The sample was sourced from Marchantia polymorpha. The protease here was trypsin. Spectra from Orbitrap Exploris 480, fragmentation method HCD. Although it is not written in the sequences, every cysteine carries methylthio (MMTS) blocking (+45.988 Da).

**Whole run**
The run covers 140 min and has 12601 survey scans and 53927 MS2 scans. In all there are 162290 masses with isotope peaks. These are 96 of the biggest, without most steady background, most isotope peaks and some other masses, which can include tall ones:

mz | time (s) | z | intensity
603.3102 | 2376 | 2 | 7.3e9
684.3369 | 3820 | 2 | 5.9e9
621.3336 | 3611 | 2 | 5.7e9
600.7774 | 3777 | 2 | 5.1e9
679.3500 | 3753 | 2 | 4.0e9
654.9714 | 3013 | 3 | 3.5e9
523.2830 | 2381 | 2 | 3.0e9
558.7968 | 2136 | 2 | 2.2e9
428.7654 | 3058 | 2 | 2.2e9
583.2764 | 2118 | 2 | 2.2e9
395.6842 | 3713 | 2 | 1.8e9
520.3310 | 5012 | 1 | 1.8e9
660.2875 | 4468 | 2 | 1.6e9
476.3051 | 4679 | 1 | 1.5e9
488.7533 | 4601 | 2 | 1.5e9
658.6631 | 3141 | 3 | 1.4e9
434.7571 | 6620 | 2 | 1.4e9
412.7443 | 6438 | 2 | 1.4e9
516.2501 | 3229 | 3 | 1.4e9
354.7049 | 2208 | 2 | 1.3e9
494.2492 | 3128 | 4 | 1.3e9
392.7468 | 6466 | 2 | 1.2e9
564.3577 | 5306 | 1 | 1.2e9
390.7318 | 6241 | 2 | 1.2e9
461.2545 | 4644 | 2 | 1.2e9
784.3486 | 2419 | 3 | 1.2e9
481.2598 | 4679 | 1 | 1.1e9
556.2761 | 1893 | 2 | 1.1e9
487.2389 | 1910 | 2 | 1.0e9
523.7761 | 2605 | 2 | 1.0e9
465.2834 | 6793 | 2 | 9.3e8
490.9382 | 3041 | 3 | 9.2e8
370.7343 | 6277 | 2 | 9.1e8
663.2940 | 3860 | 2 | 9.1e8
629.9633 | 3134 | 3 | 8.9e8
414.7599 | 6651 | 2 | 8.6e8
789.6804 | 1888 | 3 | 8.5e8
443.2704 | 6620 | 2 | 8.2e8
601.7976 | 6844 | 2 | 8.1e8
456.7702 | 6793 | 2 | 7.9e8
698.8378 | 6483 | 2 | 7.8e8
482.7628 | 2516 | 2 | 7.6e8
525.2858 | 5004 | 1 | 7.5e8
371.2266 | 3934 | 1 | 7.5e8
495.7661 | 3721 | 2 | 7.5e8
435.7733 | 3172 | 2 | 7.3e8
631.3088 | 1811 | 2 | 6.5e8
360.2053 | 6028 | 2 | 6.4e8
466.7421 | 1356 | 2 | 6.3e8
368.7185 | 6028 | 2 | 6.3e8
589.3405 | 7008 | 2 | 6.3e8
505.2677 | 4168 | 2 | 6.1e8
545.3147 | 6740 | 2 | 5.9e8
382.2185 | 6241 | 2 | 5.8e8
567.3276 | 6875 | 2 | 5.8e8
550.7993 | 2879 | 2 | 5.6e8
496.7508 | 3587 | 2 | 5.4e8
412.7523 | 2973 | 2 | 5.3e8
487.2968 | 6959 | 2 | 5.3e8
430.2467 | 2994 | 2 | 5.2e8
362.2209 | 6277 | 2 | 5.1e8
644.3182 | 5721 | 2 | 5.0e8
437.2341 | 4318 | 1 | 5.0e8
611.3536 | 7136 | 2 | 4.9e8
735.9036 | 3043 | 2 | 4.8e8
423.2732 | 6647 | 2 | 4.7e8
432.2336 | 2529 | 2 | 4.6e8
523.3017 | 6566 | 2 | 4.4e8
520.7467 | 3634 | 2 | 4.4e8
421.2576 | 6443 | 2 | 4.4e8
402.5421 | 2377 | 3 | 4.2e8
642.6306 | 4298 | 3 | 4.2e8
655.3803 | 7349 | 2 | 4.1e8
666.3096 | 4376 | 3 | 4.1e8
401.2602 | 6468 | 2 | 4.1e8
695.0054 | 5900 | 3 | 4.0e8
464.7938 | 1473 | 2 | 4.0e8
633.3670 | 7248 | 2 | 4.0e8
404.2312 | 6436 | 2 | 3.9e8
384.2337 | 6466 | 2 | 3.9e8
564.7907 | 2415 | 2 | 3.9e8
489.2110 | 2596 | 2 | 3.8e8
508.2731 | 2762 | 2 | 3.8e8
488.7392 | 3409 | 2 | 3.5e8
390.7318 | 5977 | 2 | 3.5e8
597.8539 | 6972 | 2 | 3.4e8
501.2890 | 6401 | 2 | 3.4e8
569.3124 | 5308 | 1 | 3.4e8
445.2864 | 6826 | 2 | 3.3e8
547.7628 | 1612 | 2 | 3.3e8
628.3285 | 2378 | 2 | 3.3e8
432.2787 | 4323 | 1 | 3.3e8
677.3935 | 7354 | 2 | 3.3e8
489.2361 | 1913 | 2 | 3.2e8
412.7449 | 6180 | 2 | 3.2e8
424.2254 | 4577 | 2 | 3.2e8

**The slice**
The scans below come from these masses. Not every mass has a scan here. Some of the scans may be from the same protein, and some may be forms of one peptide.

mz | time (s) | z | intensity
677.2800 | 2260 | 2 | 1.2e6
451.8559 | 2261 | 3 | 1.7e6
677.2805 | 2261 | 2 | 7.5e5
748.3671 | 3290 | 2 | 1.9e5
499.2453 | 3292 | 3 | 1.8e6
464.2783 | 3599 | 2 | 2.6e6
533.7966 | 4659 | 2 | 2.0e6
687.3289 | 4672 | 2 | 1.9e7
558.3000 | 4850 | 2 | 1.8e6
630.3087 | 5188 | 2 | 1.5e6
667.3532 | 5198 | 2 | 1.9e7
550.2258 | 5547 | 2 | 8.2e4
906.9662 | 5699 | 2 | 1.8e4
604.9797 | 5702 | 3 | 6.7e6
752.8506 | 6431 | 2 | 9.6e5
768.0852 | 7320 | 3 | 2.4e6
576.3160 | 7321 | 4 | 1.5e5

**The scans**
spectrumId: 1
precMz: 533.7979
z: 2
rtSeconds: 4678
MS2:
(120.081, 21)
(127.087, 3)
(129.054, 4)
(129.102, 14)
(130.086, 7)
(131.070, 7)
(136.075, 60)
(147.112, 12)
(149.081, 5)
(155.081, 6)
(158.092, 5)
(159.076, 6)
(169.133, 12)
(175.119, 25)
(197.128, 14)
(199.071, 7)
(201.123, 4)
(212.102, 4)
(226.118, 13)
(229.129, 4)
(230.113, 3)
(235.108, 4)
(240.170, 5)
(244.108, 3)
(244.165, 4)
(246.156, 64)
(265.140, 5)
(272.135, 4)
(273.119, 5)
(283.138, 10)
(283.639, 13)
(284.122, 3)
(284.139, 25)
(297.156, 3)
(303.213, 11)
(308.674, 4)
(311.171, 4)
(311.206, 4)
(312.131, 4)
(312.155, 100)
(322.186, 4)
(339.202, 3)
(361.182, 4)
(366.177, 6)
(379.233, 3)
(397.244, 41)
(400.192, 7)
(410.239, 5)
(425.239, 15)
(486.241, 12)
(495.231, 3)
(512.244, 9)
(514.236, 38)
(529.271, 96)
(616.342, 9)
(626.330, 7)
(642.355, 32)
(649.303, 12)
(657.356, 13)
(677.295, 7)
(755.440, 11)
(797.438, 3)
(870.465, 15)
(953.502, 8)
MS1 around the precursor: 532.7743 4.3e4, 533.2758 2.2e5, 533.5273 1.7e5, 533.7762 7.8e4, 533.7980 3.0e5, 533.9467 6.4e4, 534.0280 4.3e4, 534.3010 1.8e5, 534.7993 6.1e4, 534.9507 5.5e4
Peptide candidates: {"(+26)-LGDIIPADAR": "75%"}
Protein: Plasma membrane ATPase (AXG93_1731s1010, A0A176VW81), if the peptide is right
Ions assigned: 175.119 [y(1)] | 246.156 [y(2)] | 361.182 [y(3)] | 529.271 [y(5)] | 265.140 [y(5)++] | 642.355 [y(6)] | 755.440 [y(7)] | 870.465 [y(8)] | 197.128 [b(2)] | 312.155 [b(3)] | 425.239 [b(4)] | 158.092 [y(1)-NH3] | 229.129 [y(2)-NH3] | 512.244 [y(5)-NH3] | 169.133 [a(2)] | 397.244 [a(4)] | 284.122 [PAD internal]

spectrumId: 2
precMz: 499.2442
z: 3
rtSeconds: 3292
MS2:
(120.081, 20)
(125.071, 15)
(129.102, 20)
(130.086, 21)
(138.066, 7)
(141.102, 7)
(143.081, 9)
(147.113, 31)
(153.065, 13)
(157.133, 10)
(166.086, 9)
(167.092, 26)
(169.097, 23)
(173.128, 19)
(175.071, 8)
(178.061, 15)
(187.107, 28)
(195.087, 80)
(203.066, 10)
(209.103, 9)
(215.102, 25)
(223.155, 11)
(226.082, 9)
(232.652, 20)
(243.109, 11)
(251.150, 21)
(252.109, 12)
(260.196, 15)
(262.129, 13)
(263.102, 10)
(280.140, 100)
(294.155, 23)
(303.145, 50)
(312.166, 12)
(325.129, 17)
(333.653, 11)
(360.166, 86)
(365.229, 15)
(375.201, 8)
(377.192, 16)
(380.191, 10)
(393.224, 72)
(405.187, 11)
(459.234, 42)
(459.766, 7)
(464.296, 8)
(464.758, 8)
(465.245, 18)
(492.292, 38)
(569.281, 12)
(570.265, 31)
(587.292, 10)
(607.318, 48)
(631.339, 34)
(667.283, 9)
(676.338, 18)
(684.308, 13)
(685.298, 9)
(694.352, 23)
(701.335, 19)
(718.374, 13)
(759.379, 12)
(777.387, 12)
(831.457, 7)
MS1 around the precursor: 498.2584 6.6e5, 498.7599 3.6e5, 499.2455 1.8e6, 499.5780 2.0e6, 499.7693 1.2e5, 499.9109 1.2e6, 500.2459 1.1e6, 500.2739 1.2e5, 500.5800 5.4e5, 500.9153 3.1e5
Peptide candidates: {"AAHLVDSTNQVGHF": "90%"}
Protein: Plasma membrane ATPase (AXG93_1731s1010, A0A176VW81)
Ions assigned: 166.086 [y(1)] | 303.145 [y(2)] | 360.166 [y(3)] | 459.234 [y(4)] | 587.292 [y(5)] | 701.335 [y(6)] | 143.081 [b(2)] | 280.140 [b(3)] | 393.224 [b(4)] | 492.292 [b(5)] | 607.318 [b(6)] | 694.352 [b(7)] | 570.265 [y(5)-NH3] | 684.308 [y(6)-NH3] | 125.071 [b(2)-H2O] | 262.129 [b(3)-H2O] | 676.338 [b(7)-H2O] | 777.387 [b(8)-H2O] | 365.229 [a(4)] | 464.296 [a(5)] | 167.092 [GH-CO internal] | 175.071 [DS-CO internal] | 187.107 [VD-CO internal] | 195.087 [GH internal] | 203.066 [DS internal] | 209.103 [AH internal] | 215.102 [VD internal] | 223.155 [HL-CO internal] | 243.109 [NQ internal] | 251.150 [HL internal] | 294.155 [VGH internal] | 465.245 [HLVD internal] | 120.081 [immonium F]

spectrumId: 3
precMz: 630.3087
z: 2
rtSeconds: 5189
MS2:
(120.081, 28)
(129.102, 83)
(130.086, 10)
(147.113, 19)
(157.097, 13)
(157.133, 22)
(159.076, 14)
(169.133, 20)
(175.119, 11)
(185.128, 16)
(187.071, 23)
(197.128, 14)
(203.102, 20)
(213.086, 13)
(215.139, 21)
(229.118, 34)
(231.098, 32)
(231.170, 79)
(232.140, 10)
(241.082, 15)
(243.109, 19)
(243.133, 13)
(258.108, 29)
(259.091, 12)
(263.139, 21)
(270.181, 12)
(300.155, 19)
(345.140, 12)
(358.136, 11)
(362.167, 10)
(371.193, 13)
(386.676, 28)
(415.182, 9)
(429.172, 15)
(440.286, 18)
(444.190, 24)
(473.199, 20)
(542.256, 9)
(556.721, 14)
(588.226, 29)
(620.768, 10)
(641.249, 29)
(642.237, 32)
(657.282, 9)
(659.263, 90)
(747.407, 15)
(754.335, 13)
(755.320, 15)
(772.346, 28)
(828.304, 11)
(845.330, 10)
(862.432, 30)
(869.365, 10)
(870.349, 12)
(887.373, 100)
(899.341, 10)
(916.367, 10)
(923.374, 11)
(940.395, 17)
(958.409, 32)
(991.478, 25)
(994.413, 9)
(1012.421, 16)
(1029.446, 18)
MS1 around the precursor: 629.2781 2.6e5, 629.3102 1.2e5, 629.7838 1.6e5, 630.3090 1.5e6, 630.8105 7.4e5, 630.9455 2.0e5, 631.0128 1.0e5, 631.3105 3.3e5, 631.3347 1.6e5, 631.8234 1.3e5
Peptide candidates: {"TENQDAIDAAIV": "99%"}
Protein: Plasma membrane ATPase (AXG93_1731s1010, A0A176VW81)
Ions assigned: 231.170 [y(2)] | 231.098 [b(2)] | 345.140 [b(3)] | 473.199 [b(4)] | 588.226 [b(5)] | 659.263 [b(6)] | 772.346 [b(7)] | 887.373 [b(8)] | 958.409 [b(9)] | 1029.446 [b(10)] | 213.086 [b(2)-H2O] | 641.249 [b(6)-H2O] | 642.237 [b(6)-NH3] | 754.335 [b(7)-H2O] | 755.320 [b(7)-NH3] | 869.365 [b(8)-H2O] | 870.349 [b(8)-NH3] | 940.395 [b(9)-H2O] | 1012.421 [b(10)-NH3] | 203.102 [a(2)] | 157.133 [AI-CO internal] | 159.076 [DA-CO internal] | 185.128 [AI internal] | 187.071 [DA internal] | 229.118 [ID internal] | 243.109 [NQ internal] | 258.108 [DAA internal] | 300.155 [DAI internal] | 358.136 [NQD internal] | 371.193 [AIDA internal] | 415.182 [DAID internal] | 429.172 [NQDA internal]

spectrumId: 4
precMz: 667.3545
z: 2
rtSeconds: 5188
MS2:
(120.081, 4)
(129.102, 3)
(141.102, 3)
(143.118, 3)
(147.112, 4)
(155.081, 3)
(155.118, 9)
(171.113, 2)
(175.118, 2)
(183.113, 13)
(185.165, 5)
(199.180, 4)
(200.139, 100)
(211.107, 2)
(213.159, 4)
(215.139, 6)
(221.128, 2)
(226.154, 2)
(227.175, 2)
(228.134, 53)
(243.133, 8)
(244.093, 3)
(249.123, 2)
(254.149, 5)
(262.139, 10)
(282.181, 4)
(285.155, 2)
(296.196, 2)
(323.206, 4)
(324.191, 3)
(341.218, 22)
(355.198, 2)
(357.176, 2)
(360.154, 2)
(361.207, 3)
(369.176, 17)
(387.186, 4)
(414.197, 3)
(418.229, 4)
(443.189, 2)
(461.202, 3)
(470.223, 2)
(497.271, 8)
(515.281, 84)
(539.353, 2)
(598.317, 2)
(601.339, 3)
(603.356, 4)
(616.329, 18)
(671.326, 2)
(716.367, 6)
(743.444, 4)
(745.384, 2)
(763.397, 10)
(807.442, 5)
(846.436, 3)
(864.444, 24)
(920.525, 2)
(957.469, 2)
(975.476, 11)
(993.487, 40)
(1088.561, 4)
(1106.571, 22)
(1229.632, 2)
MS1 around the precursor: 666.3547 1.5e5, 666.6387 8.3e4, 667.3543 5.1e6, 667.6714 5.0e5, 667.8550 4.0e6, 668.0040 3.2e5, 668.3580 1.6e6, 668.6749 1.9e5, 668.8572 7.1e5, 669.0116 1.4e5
Peptide candidates: {"NLIETFTPGVDK": "99%"}
Protein: Plasma membrane ATPase (AXG93_1731s1010, A0A176VW81)
Ions assigned: 147.112 [y(1)] | 262.139 [y(2)] | 361.207 [y(3)] | 418.229 [y(4)] | 515.281 [y(5)] | 616.329 [y(6)] | 763.397 [y(7)] | 864.444 [y(8)] | 993.487 [y(9)] | 1106.571 [y(10)] | 228.134 [b(2)] | 341.218 [b(3)] | 129.102 [y(1)-H2O] | 497.271 [y(5)-H2O] | 598.317 [y(6)-H2O] | 745.384 [y(7)-H2O] | 846.436 [y(8)-H2O] | 975.476 [y(9)-H2O] | 1088.561 [y(10)-H2O] | 211.107 [b(2)-NH3] | 323.206 [b(3)-H2O] | 324.191 [b(3)-NH3] | 200.139 [a(2)] | 155.081 [PG internal] | 199.180 [LI-CO internal] | 215.139 [IE-CO internal] | 221.128 [TF-CO internal] | 227.175 [LI internal] | 243.133 [IE internal] | 249.123 [TF internal] | 254.149 [PGV internal] | 355.198 [TPGV internal] | 369.176 [PGVD internal] | 120.081 [immonium F]

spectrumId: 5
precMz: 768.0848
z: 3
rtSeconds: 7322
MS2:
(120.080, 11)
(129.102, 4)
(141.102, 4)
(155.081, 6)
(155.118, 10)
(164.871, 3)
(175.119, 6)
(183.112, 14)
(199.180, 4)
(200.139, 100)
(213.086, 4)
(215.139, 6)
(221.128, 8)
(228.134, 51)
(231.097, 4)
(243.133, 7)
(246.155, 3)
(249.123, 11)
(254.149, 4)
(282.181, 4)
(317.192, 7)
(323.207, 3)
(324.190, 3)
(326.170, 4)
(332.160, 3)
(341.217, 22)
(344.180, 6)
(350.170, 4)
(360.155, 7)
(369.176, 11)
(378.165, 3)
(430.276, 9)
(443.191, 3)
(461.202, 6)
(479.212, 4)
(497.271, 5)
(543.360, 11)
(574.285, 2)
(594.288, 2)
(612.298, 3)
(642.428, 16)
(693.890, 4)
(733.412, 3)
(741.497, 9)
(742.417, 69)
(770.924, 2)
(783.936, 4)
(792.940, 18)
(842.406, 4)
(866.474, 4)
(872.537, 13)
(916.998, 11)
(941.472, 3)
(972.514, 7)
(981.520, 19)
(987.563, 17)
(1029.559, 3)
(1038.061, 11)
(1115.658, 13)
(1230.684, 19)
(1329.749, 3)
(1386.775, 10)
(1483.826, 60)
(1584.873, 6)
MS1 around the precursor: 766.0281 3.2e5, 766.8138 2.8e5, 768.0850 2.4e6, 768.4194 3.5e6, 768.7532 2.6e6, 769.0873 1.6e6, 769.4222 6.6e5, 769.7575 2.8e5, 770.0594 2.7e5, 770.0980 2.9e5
Against scan 4, this peptide measures about 968.54 Da heavier. Recurring here: that scan's b(2) and b(3). Shifted by that mass: scan 4's y(1) to 1115.658 (y(10) here), y(2) to 1230.684 (y(11) here), y(3) to 1329.749 (y(12) here), y(4) to 1386.775 (y(13) here), y(5) to 1483.826 (y(14) here).
Peptide candidates: {"NLIETFTPGVDKDMVVLLAAR": "99%"}
Protein: Plasma membrane ATPase (AXG93_1731s1010, A0A176VW81)
Ions assigned: 175.119 [y(1)] | 246.155 [y(2)] | 317.192 [y(3)] | 430.276 [y(4)] | 543.360 [y(5)] | 642.428 [y(6)] | 741.497 [y(7)] | 872.537 [y(8)] | 987.563 [y(9)] | 1115.658 [y(10)] | 1230.684 [y(11)] | 1329.749 [y(12)] | 1386.775 [y(13)] | 693.890 [y(13)++] | 1483.826 [y(14)] | 742.417 [y(14)++] | 1584.873 [y(15)] | 792.940 [y(15)++] | 866.474 [y(16)++] | 916.998 [y(17)++] | 981.520 [y(18)++] | 1038.061 [y(19)++] | 228.134 [b(2)] | 341.217 [b(3)] | 733.412 [y(14)-H2O++] | 783.936 [y(15)-H2O++] | 972.514 [y(18)-H2O++] | 323.207 [b(3)-H2O] | 324.190 [b(3)-NH3] | 200.139 [a(2)] | 155.081 [PG internal] | 213.086 [ET-H2O internal] | 215.139 [IE-CO internal] | 221.128 [TF-CO internal] | 231.097 [ET internal] | 243.133 [IE internal] | 249.123 [TF internal] | 254.149 [PGV internal] | 326.170 [IET-H2O internal] | 332.160 [TFT-H2O internal] | 344.180 [IET internal] | 350.170 [TFT internal] | 360.155 [ETF-H2O internal] | 369.176 [PGVD internal] | 378.165 [ETF internal] | 479.212 [ETFT internal] | 497.271 [PGVDK internal] | 612.298 [PGVDKD internal] | 120.080 [immonium F]

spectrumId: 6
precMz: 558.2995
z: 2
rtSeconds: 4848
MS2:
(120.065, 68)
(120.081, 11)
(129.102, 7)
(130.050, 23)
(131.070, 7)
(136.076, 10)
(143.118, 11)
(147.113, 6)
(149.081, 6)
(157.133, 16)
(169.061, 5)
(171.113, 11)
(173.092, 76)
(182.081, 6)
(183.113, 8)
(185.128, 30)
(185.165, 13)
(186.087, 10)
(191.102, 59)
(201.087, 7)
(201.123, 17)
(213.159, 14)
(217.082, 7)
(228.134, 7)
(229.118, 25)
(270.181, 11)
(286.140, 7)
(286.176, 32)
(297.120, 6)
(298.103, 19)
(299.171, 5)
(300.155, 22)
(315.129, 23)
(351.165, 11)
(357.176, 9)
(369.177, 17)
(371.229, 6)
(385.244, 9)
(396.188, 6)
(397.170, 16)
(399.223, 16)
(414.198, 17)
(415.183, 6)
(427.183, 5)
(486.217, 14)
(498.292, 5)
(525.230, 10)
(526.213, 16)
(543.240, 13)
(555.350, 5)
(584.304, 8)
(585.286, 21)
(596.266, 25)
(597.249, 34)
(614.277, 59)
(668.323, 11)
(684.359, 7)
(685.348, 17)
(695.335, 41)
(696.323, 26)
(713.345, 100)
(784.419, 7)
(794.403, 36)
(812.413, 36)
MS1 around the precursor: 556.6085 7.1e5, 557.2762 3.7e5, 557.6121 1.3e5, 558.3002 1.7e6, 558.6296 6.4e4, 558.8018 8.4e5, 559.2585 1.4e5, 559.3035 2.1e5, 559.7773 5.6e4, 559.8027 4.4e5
Peptide candidates: {"QGEVEAVVIAT": "99%"}
Protein: Plasma membrane ATPase (AXG93_1731s1010, A0A176VW81)
Ions assigned: 120.065 [y(1)] | 191.102 [y(2)] | 186.087 [b(2)] | 315.129 [b(3)] | 414.198 [b(4)] | 543.240 [b(5)] | 614.277 [b(6)] | 713.345 [b(7)] | 812.413 [b(8)] | 173.092 [y(2)-H2O] | 286.176 [y(3)-H2O] | 385.244 [y(4)-H2O] | 555.350 [y(6)-H2O] | 169.061 [b(2)-NH3] | 297.120 [b(3)-H2O] | 298.103 [b(3)-NH3] | 396.188 [b(4)-H2O] | 397.170 [b(4)-NH3] | 525.230 [b(5)-H2O] | 526.213 [b(5)-NH3] | 596.266 [b(6)-H2O] | 597.249 [b(6)-NH3] | 695.335 [b(7)-H2O] | 696.323 [b(7)-NH3] | 794.403 [b(8)-H2O] | 685.348 [a(7)] | 784.419 [a(8)] | 143.118 [AV-CO internal] | 157.133 [IA-CO internal] | 171.113 [AV internal] | 185.128 [IA internal] | 185.165 [VI-CO internal] | 201.087 [EA internal] | 201.123 [EV-CO internal] | 213.159 [VI internal] | 229.118 [EV internal] | 270.181 [AVV internal] | 286.140 [GEV internal] | 300.155 [VEA internal] | 399.223 [VEAV internal] | 415.183 [GEVE internal]

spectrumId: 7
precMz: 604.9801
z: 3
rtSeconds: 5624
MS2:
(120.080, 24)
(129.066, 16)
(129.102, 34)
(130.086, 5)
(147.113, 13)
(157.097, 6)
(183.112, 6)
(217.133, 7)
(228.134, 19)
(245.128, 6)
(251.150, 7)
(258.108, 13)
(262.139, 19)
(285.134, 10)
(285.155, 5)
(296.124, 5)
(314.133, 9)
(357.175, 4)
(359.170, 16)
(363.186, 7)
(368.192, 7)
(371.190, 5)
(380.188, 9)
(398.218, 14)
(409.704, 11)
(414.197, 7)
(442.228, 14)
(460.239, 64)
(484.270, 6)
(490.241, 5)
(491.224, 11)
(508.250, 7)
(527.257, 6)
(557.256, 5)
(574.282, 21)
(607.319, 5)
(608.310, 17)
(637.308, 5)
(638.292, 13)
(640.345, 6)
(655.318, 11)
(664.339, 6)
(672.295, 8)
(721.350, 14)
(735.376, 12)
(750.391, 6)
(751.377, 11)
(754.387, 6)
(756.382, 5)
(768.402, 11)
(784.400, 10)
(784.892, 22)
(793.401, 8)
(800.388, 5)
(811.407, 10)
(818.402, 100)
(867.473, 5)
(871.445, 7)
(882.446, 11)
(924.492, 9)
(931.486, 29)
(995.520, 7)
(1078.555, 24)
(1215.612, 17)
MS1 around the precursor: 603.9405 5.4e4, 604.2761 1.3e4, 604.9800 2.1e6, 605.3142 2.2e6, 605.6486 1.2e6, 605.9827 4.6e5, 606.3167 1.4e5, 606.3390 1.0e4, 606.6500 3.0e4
Peptide candidates: {"AGVQEIHFLPFNPTDK": "99%"}
Protein: Plasma membrane ATPase (AXG93_1731s1010, A0A176VW81)
Ions assigned: 147.113 [y(1)] | 262.139 [y(2)] | 363.186 [y(3)] | 460.239 [y(4)] | 574.282 [y(5)] | 721.350 [y(6)] | 818.402 [y(7)] | 409.704 [y(7)++] | 931.486 [y(8)] | 1078.555 [y(9)] | 1215.612 [y(10)] | 608.310 [y(10)++] | 793.401 [y(13)++] | 871.445 [y(15)++] | 129.066 [b(2)] | 228.134 [b(3)] | 735.376 [b(7)] | 368.192 [b(7)++] | 882.446 [b(8)] | 995.520 [b(9)] | 129.102 [y(1)-H2O] | 130.086 [y(1)-NH3] | 442.228 [y(4)-H2O] | 557.256 [y(5)-NH3] | 800.388 [y(7)-H2O] | 784.400 [y(13)-H2O++] | 784.892 [y(13)-NH3++] | 157.097 [GV internal] | 217.133 [PF-CO internal] | 245.128 [PF internal] | 251.150 [IH internal] | 258.108 [QE internal] | 285.134 [HF internal] | 285.155 [GVQ internal] | 296.124 [PTD-H2O internal] | 314.133 [PTD internal] | 357.175 [VQE internal] | 359.170 [PFN internal] | 371.190 [QEI internal] | 398.218 [IHF internal] | 414.197 [GVQE internal] | 508.250 [QEIH internal] | 527.257 [EIHF internal] | 672.295 [PFNPTD internal] | 120.080 [immonium F]

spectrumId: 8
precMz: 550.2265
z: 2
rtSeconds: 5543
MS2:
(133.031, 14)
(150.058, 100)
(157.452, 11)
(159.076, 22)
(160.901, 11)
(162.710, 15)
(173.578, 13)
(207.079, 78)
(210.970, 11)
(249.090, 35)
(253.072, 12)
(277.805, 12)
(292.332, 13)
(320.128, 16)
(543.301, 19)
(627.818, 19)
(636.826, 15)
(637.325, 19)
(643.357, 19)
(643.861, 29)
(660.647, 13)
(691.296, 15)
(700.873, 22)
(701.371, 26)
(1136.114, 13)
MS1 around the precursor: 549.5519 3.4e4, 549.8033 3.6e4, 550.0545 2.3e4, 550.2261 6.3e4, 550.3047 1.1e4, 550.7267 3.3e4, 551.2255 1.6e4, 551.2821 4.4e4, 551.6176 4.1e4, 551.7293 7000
Peptide candidates: {"M(ox)TAIEEMAGM": "99%"}
Protein: Plasma membrane ATPase (AXG93_1731s1010, A0A176VW81)
Ions assigned: 150.058 [y(1)] | 207.079 [y(2)] | 249.090 [b(2)] | 320.128 [b(3)] | 691.296 [b(6)]

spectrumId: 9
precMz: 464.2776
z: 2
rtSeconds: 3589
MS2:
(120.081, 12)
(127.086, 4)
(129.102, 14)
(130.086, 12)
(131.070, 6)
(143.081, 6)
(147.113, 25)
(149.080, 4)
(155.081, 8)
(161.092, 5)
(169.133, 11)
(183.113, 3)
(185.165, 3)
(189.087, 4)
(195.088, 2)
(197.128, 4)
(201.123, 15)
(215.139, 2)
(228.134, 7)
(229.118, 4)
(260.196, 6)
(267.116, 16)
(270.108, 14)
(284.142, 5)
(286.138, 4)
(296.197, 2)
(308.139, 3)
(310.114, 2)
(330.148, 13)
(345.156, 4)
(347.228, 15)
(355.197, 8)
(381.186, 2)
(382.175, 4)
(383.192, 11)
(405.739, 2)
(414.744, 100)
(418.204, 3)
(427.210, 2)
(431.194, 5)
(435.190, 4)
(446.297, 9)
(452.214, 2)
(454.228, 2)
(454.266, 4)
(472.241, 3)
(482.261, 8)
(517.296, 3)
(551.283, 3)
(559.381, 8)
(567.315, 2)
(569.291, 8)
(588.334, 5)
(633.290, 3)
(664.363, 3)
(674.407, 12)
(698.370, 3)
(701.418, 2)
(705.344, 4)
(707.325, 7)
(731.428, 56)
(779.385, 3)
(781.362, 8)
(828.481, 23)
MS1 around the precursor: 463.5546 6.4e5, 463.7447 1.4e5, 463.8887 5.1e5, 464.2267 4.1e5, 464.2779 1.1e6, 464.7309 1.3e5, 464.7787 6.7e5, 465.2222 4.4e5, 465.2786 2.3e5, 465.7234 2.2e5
Peptide candidates: {"VPGDIVSIK": "99%"}
Protein: Plasma membrane ATPase (AXG93_1731s1010, A0A176VW81)
Ions assigned: 147.113 [y(1)] | 260.196 [y(2)] | 347.228 [y(3)] | 446.297 [y(4)] | 559.381 [y(5)] | 674.407 [y(6)] | 731.428 [y(7)] | 828.481 [y(8)] | 414.744 [y(8)++] | 197.128 [b(2)] | 482.261 [b(5)] | 129.102 [y(1)-H2O] | 130.086 [y(1)-NH3] | 215.139 [y(4)-NH3++] | 405.739 [y(8)-H2O++] | 169.133 [a(2)] | 454.266 [a(5)] | 127.086 [PG-CO internal] | 155.081 [PG internal] | 183.113 [SI-H2O internal] | 201.123 [SI internal] | 229.118 [DI internal] | 270.108 [PGD internal] | 286.138 [GDI internal] | 383.192 [PGDI internal] | 569.291 [PGDIVS internal]

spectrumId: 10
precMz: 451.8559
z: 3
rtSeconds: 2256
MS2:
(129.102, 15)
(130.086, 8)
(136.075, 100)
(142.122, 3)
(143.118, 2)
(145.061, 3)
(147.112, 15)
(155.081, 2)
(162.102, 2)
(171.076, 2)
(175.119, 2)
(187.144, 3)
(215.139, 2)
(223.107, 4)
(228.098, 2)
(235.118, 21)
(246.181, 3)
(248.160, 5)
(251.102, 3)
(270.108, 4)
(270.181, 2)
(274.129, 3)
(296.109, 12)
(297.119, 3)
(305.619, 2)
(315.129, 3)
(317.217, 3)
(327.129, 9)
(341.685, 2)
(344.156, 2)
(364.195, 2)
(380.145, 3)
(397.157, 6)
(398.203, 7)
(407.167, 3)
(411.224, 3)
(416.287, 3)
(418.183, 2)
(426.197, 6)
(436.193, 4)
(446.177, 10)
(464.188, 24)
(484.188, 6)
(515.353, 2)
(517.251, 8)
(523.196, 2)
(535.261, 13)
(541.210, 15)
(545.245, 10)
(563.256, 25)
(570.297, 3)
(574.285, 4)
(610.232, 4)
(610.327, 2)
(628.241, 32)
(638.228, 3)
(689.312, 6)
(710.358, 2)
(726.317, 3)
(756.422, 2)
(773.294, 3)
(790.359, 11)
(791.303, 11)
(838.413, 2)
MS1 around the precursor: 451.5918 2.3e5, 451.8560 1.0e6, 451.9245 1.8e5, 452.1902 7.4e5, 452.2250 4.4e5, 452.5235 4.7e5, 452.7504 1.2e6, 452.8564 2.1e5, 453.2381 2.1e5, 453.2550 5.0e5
Peptide candidates: {"HPGDGVYSGSTCK": "99%"}
Protein: Plasma membrane ATPase (AXG93_1731s1010, A0A176VW81)
Ions assigned: 147.112 [y(1)] | 296.109 [y(2)] | 397.157 [y(3)] | 484.188 [y(4)] | 541.210 [y(5)] | 628.241 [y(6)] | 791.303 [y(7)] | 235.118 [b(2)] | 407.167 [b(4)] | 464.188 [b(5)] | 563.256 [b(6)] | 726.317 [b(7)] | 129.102 [y(1)-H2O] | 130.086 [y(1)-NH3] | 523.196 [y(5)-H2O] | 610.232 [y(6)-H2O] | 305.619 [y(6)-H2O++] | 773.294 [y(7)-H2O] | 274.129 [b(3)-H2O] | 545.245 [b(6)-H2O] | 436.193 [a(5)] | 535.261 [a(6)] | 446.177 [prec-NH3+++] | 145.061 [SG internal] | 155.081 [PG internal] | 223.107 [YS-CO internal] | 251.102 [YS internal] | 270.108 [PGD internal] | 327.129 [PGDG internal] | 426.197 [PGDGV internal] | 136.075 [immonium Y]

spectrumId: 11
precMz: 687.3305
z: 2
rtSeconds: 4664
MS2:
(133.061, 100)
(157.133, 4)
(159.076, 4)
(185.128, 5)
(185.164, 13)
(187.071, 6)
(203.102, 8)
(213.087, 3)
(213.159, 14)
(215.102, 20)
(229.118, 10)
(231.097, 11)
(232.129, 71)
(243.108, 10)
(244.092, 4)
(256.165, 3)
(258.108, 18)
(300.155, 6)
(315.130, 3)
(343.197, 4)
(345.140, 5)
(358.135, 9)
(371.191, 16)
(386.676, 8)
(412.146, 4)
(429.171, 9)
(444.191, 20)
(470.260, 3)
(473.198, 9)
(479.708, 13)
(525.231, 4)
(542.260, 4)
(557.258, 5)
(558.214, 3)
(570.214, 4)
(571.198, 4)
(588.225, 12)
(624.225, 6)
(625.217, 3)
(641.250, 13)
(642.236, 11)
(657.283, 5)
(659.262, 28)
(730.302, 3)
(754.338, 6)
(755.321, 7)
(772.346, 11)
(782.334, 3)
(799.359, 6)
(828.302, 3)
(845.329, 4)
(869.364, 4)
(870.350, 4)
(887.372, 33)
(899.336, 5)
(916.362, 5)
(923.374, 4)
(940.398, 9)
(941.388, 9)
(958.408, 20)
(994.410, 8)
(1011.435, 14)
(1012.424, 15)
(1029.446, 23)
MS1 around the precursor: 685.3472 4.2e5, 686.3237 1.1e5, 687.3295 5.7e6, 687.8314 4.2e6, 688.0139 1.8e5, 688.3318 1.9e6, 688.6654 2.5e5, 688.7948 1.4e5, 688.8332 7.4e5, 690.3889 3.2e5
Compared with scan 3, the neutral mass is about 114.04 Da heavier. Shared peaks include scan 3's b(3), b(4), b(5), b(6), b(7), b(8), b(9) and b(10).
Peptide candidates: {"TENQDAIDAAIVN": "99%"}
Protein: Plasma membrane ATPase (AXG93_1731s1010, A0A176VW81)
Ions assigned: 133.061 [y(1)] | 232.129 [y(2)] | 231.097 [b(2)] | 345.140 [b(3)] | 473.198 [b(4)] | 588.225 [b(5)] | 659.262 [b(6)] | 772.346 [b(7)] | 887.372 [b(8)] | 958.408 [b(9)] | 1029.446 [b(10)] | 215.102 [y(2)-NH3] | 470.260 [y(5)-NH3] | 213.087 [b(2)-H2O] | 570.214 [b(5)-H2O] | 571.198 [b(5)-NH3] | 641.250 [b(6)-H2O] | 642.236 [b(6)-NH3] | 754.338 [b(7)-H2O] | 755.321 [b(7)-NH3] | 869.364 [b(8)-H2O] | 870.350 [b(8)-NH3] | 940.398 [b(9)-H2O] | 941.388 [b(9)-NH3] | 1011.435 [b(10)-H2O] | 1012.424 [b(10)-NH3] | 203.102 [a(2)] | 157.133 [AI-CO internal] | 159.076 [DA-CO internal] | 185.128 [AI internal] | 185.164 [IV-CO internal] | 187.071 [DA internal] | 213.159 [IV internal] | 229.118 [ID internal] | 243.108 [NQ internal] | 244.092 [EN internal] | 256.165 [AAI internal] | 258.108 [DAA internal] | 300.155 [DAI internal] | 315.130 [QDA internal] | 358.135 [NQD internal] | 371.191 [AIDA internal] | 429.171 [NQDA internal]

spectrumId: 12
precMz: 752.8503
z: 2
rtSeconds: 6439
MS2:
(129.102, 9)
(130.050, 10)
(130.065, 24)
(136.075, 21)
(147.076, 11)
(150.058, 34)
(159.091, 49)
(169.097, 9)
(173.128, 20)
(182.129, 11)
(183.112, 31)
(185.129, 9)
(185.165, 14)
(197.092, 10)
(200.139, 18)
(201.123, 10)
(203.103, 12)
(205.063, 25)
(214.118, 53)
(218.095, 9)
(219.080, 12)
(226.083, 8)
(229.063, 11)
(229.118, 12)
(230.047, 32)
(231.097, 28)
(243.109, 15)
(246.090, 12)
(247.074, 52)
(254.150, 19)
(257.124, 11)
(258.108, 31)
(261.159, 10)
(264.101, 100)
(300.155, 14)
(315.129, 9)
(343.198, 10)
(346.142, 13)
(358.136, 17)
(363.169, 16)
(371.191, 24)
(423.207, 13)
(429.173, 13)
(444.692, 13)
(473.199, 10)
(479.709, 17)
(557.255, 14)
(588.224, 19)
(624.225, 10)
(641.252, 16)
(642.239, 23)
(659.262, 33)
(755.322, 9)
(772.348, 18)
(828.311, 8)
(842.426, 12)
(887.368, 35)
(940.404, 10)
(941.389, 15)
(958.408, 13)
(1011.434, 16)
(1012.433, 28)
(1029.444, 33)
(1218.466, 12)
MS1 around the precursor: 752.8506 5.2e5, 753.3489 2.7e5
Compared with scan 11, the neutral mass is about 131.04 Da heavier. The peaks in common include scan 11's b(2), b(4), b(5), b(6), b(7), b(8), b(9) and b(10). Moved by the same mass: scan 11's y(1) to 264.101 (y(2) here), y(2) to 363.169 (y(3) here).
Peptide candidates: {"TENQDAIDAAIVNM": "99%"}
Protein: Plasma membrane ATPase (AXG93_1731s1010, A0A176VW81)
Ions assigned: 150.058 [y(1)] | 264.101 [y(2)] | 363.169 [y(3)] | 231.097 [b(2)] | 473.199 [b(4)] | 588.224 [b(5)] | 659.262 [b(6)] | 772.348 [b(7)] | 887.368 [b(8)] | 958.408 [b(9)] | 1029.444 [b(10)] | 246.090 [y(2)-H2O] | 247.074 [y(2)-NH3] | 346.142 [y(3)-NH3] | 641.252 [b(6)-H2O] | 642.239 [b(6)-NH3] | 755.322 [b(7)-NH3] | 940.404 [b(9)-H2O] | 941.389 [b(9)-NH3] | 1011.434 [b(10)-H2O] | 203.103 [a(2)] | 185.129 [AI internal] | 201.123 [ID-CO internal] | 214.118 [VN internal] | 229.118 [ID internal] | 243.109 [NQ internal] | 258.108 [DAA internal] | 300.155 [DAI internal] | 315.129 [QDA internal] | 358.136 [NQD internal] | 371.191 [AIDA internal] | 429.173 [NQDA internal]

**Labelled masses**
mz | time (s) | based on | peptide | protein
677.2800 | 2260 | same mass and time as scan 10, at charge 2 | HPGDGVYSGSTCK | Plasma membrane ATPase (A0A176VW81)
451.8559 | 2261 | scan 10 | HPGDGVYSGSTCK | Plasma membrane ATPase (A0A176VW81)
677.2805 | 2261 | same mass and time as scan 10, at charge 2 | HPGDGVYSGSTCK | Plasma membrane ATPase (A0A176VW81)
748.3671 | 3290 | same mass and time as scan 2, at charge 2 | AAHLVDSTNQVGHF | Plasma membrane ATPase (A0A176VW81)
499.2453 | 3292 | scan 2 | AAHLVDSTNQVGHF | Plasma membrane ATPase (A0A176VW81)
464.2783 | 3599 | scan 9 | VPGDIVSIK | Plasma membrane ATPase (A0A176VW81)
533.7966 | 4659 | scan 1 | (+26)-LGDIIPADAR (uncertain) | Plasma membrane ATPase (A0A176VW81), if the peptide is right
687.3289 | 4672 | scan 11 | TENQDAIDAAIVN | Plasma membrane ATPase (A0A176VW81)
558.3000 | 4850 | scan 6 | QGEVEAVVIAT | Plasma membrane ATPase (A0A176VW81)
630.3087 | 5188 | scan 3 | TENQDAIDAAIV | Plasma membrane ATPase (A0A176VW81)
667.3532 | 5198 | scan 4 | NLIETFTPGVDK | Plasma membrane ATPase (A0A176VW81)
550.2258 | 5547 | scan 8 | M(ox)TAIEEMAGM | Plasma membrane ATPase (A0A176VW81)
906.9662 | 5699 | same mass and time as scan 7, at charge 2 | AGVQEIHFLPFNPTDK | Plasma membrane ATPase (A0A176VW81)
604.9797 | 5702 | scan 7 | AGVQEIHFLPFNPTDK | Plasma membrane ATPase (A0A176VW81)
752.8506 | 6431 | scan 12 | TENQDAIDAAIVNM | Plasma membrane ATPase (A0A176VW81)
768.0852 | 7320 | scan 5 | NLIETFTPGVDKDMVVLLAAR | Plasma membrane ATPase (A0A176VW81)
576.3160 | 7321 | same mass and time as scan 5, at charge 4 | NLIETFTPGVDKDMVVLLAAR | Plasma membrane ATPase (A0A176VW81)

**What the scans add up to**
- Scans 2, 3, 4, 5, 6, 7, 8, 9, 10, 11 and 12: 11 peptides of Plasma membrane ATPase (AXG93_1731s1010, A0A176VW81). These scans cover residues 319-327, 361-384, 393-406, 484-493, 514-534, 538-551 and 560-575 of its 1118 residues. Scan 1 may belong here too.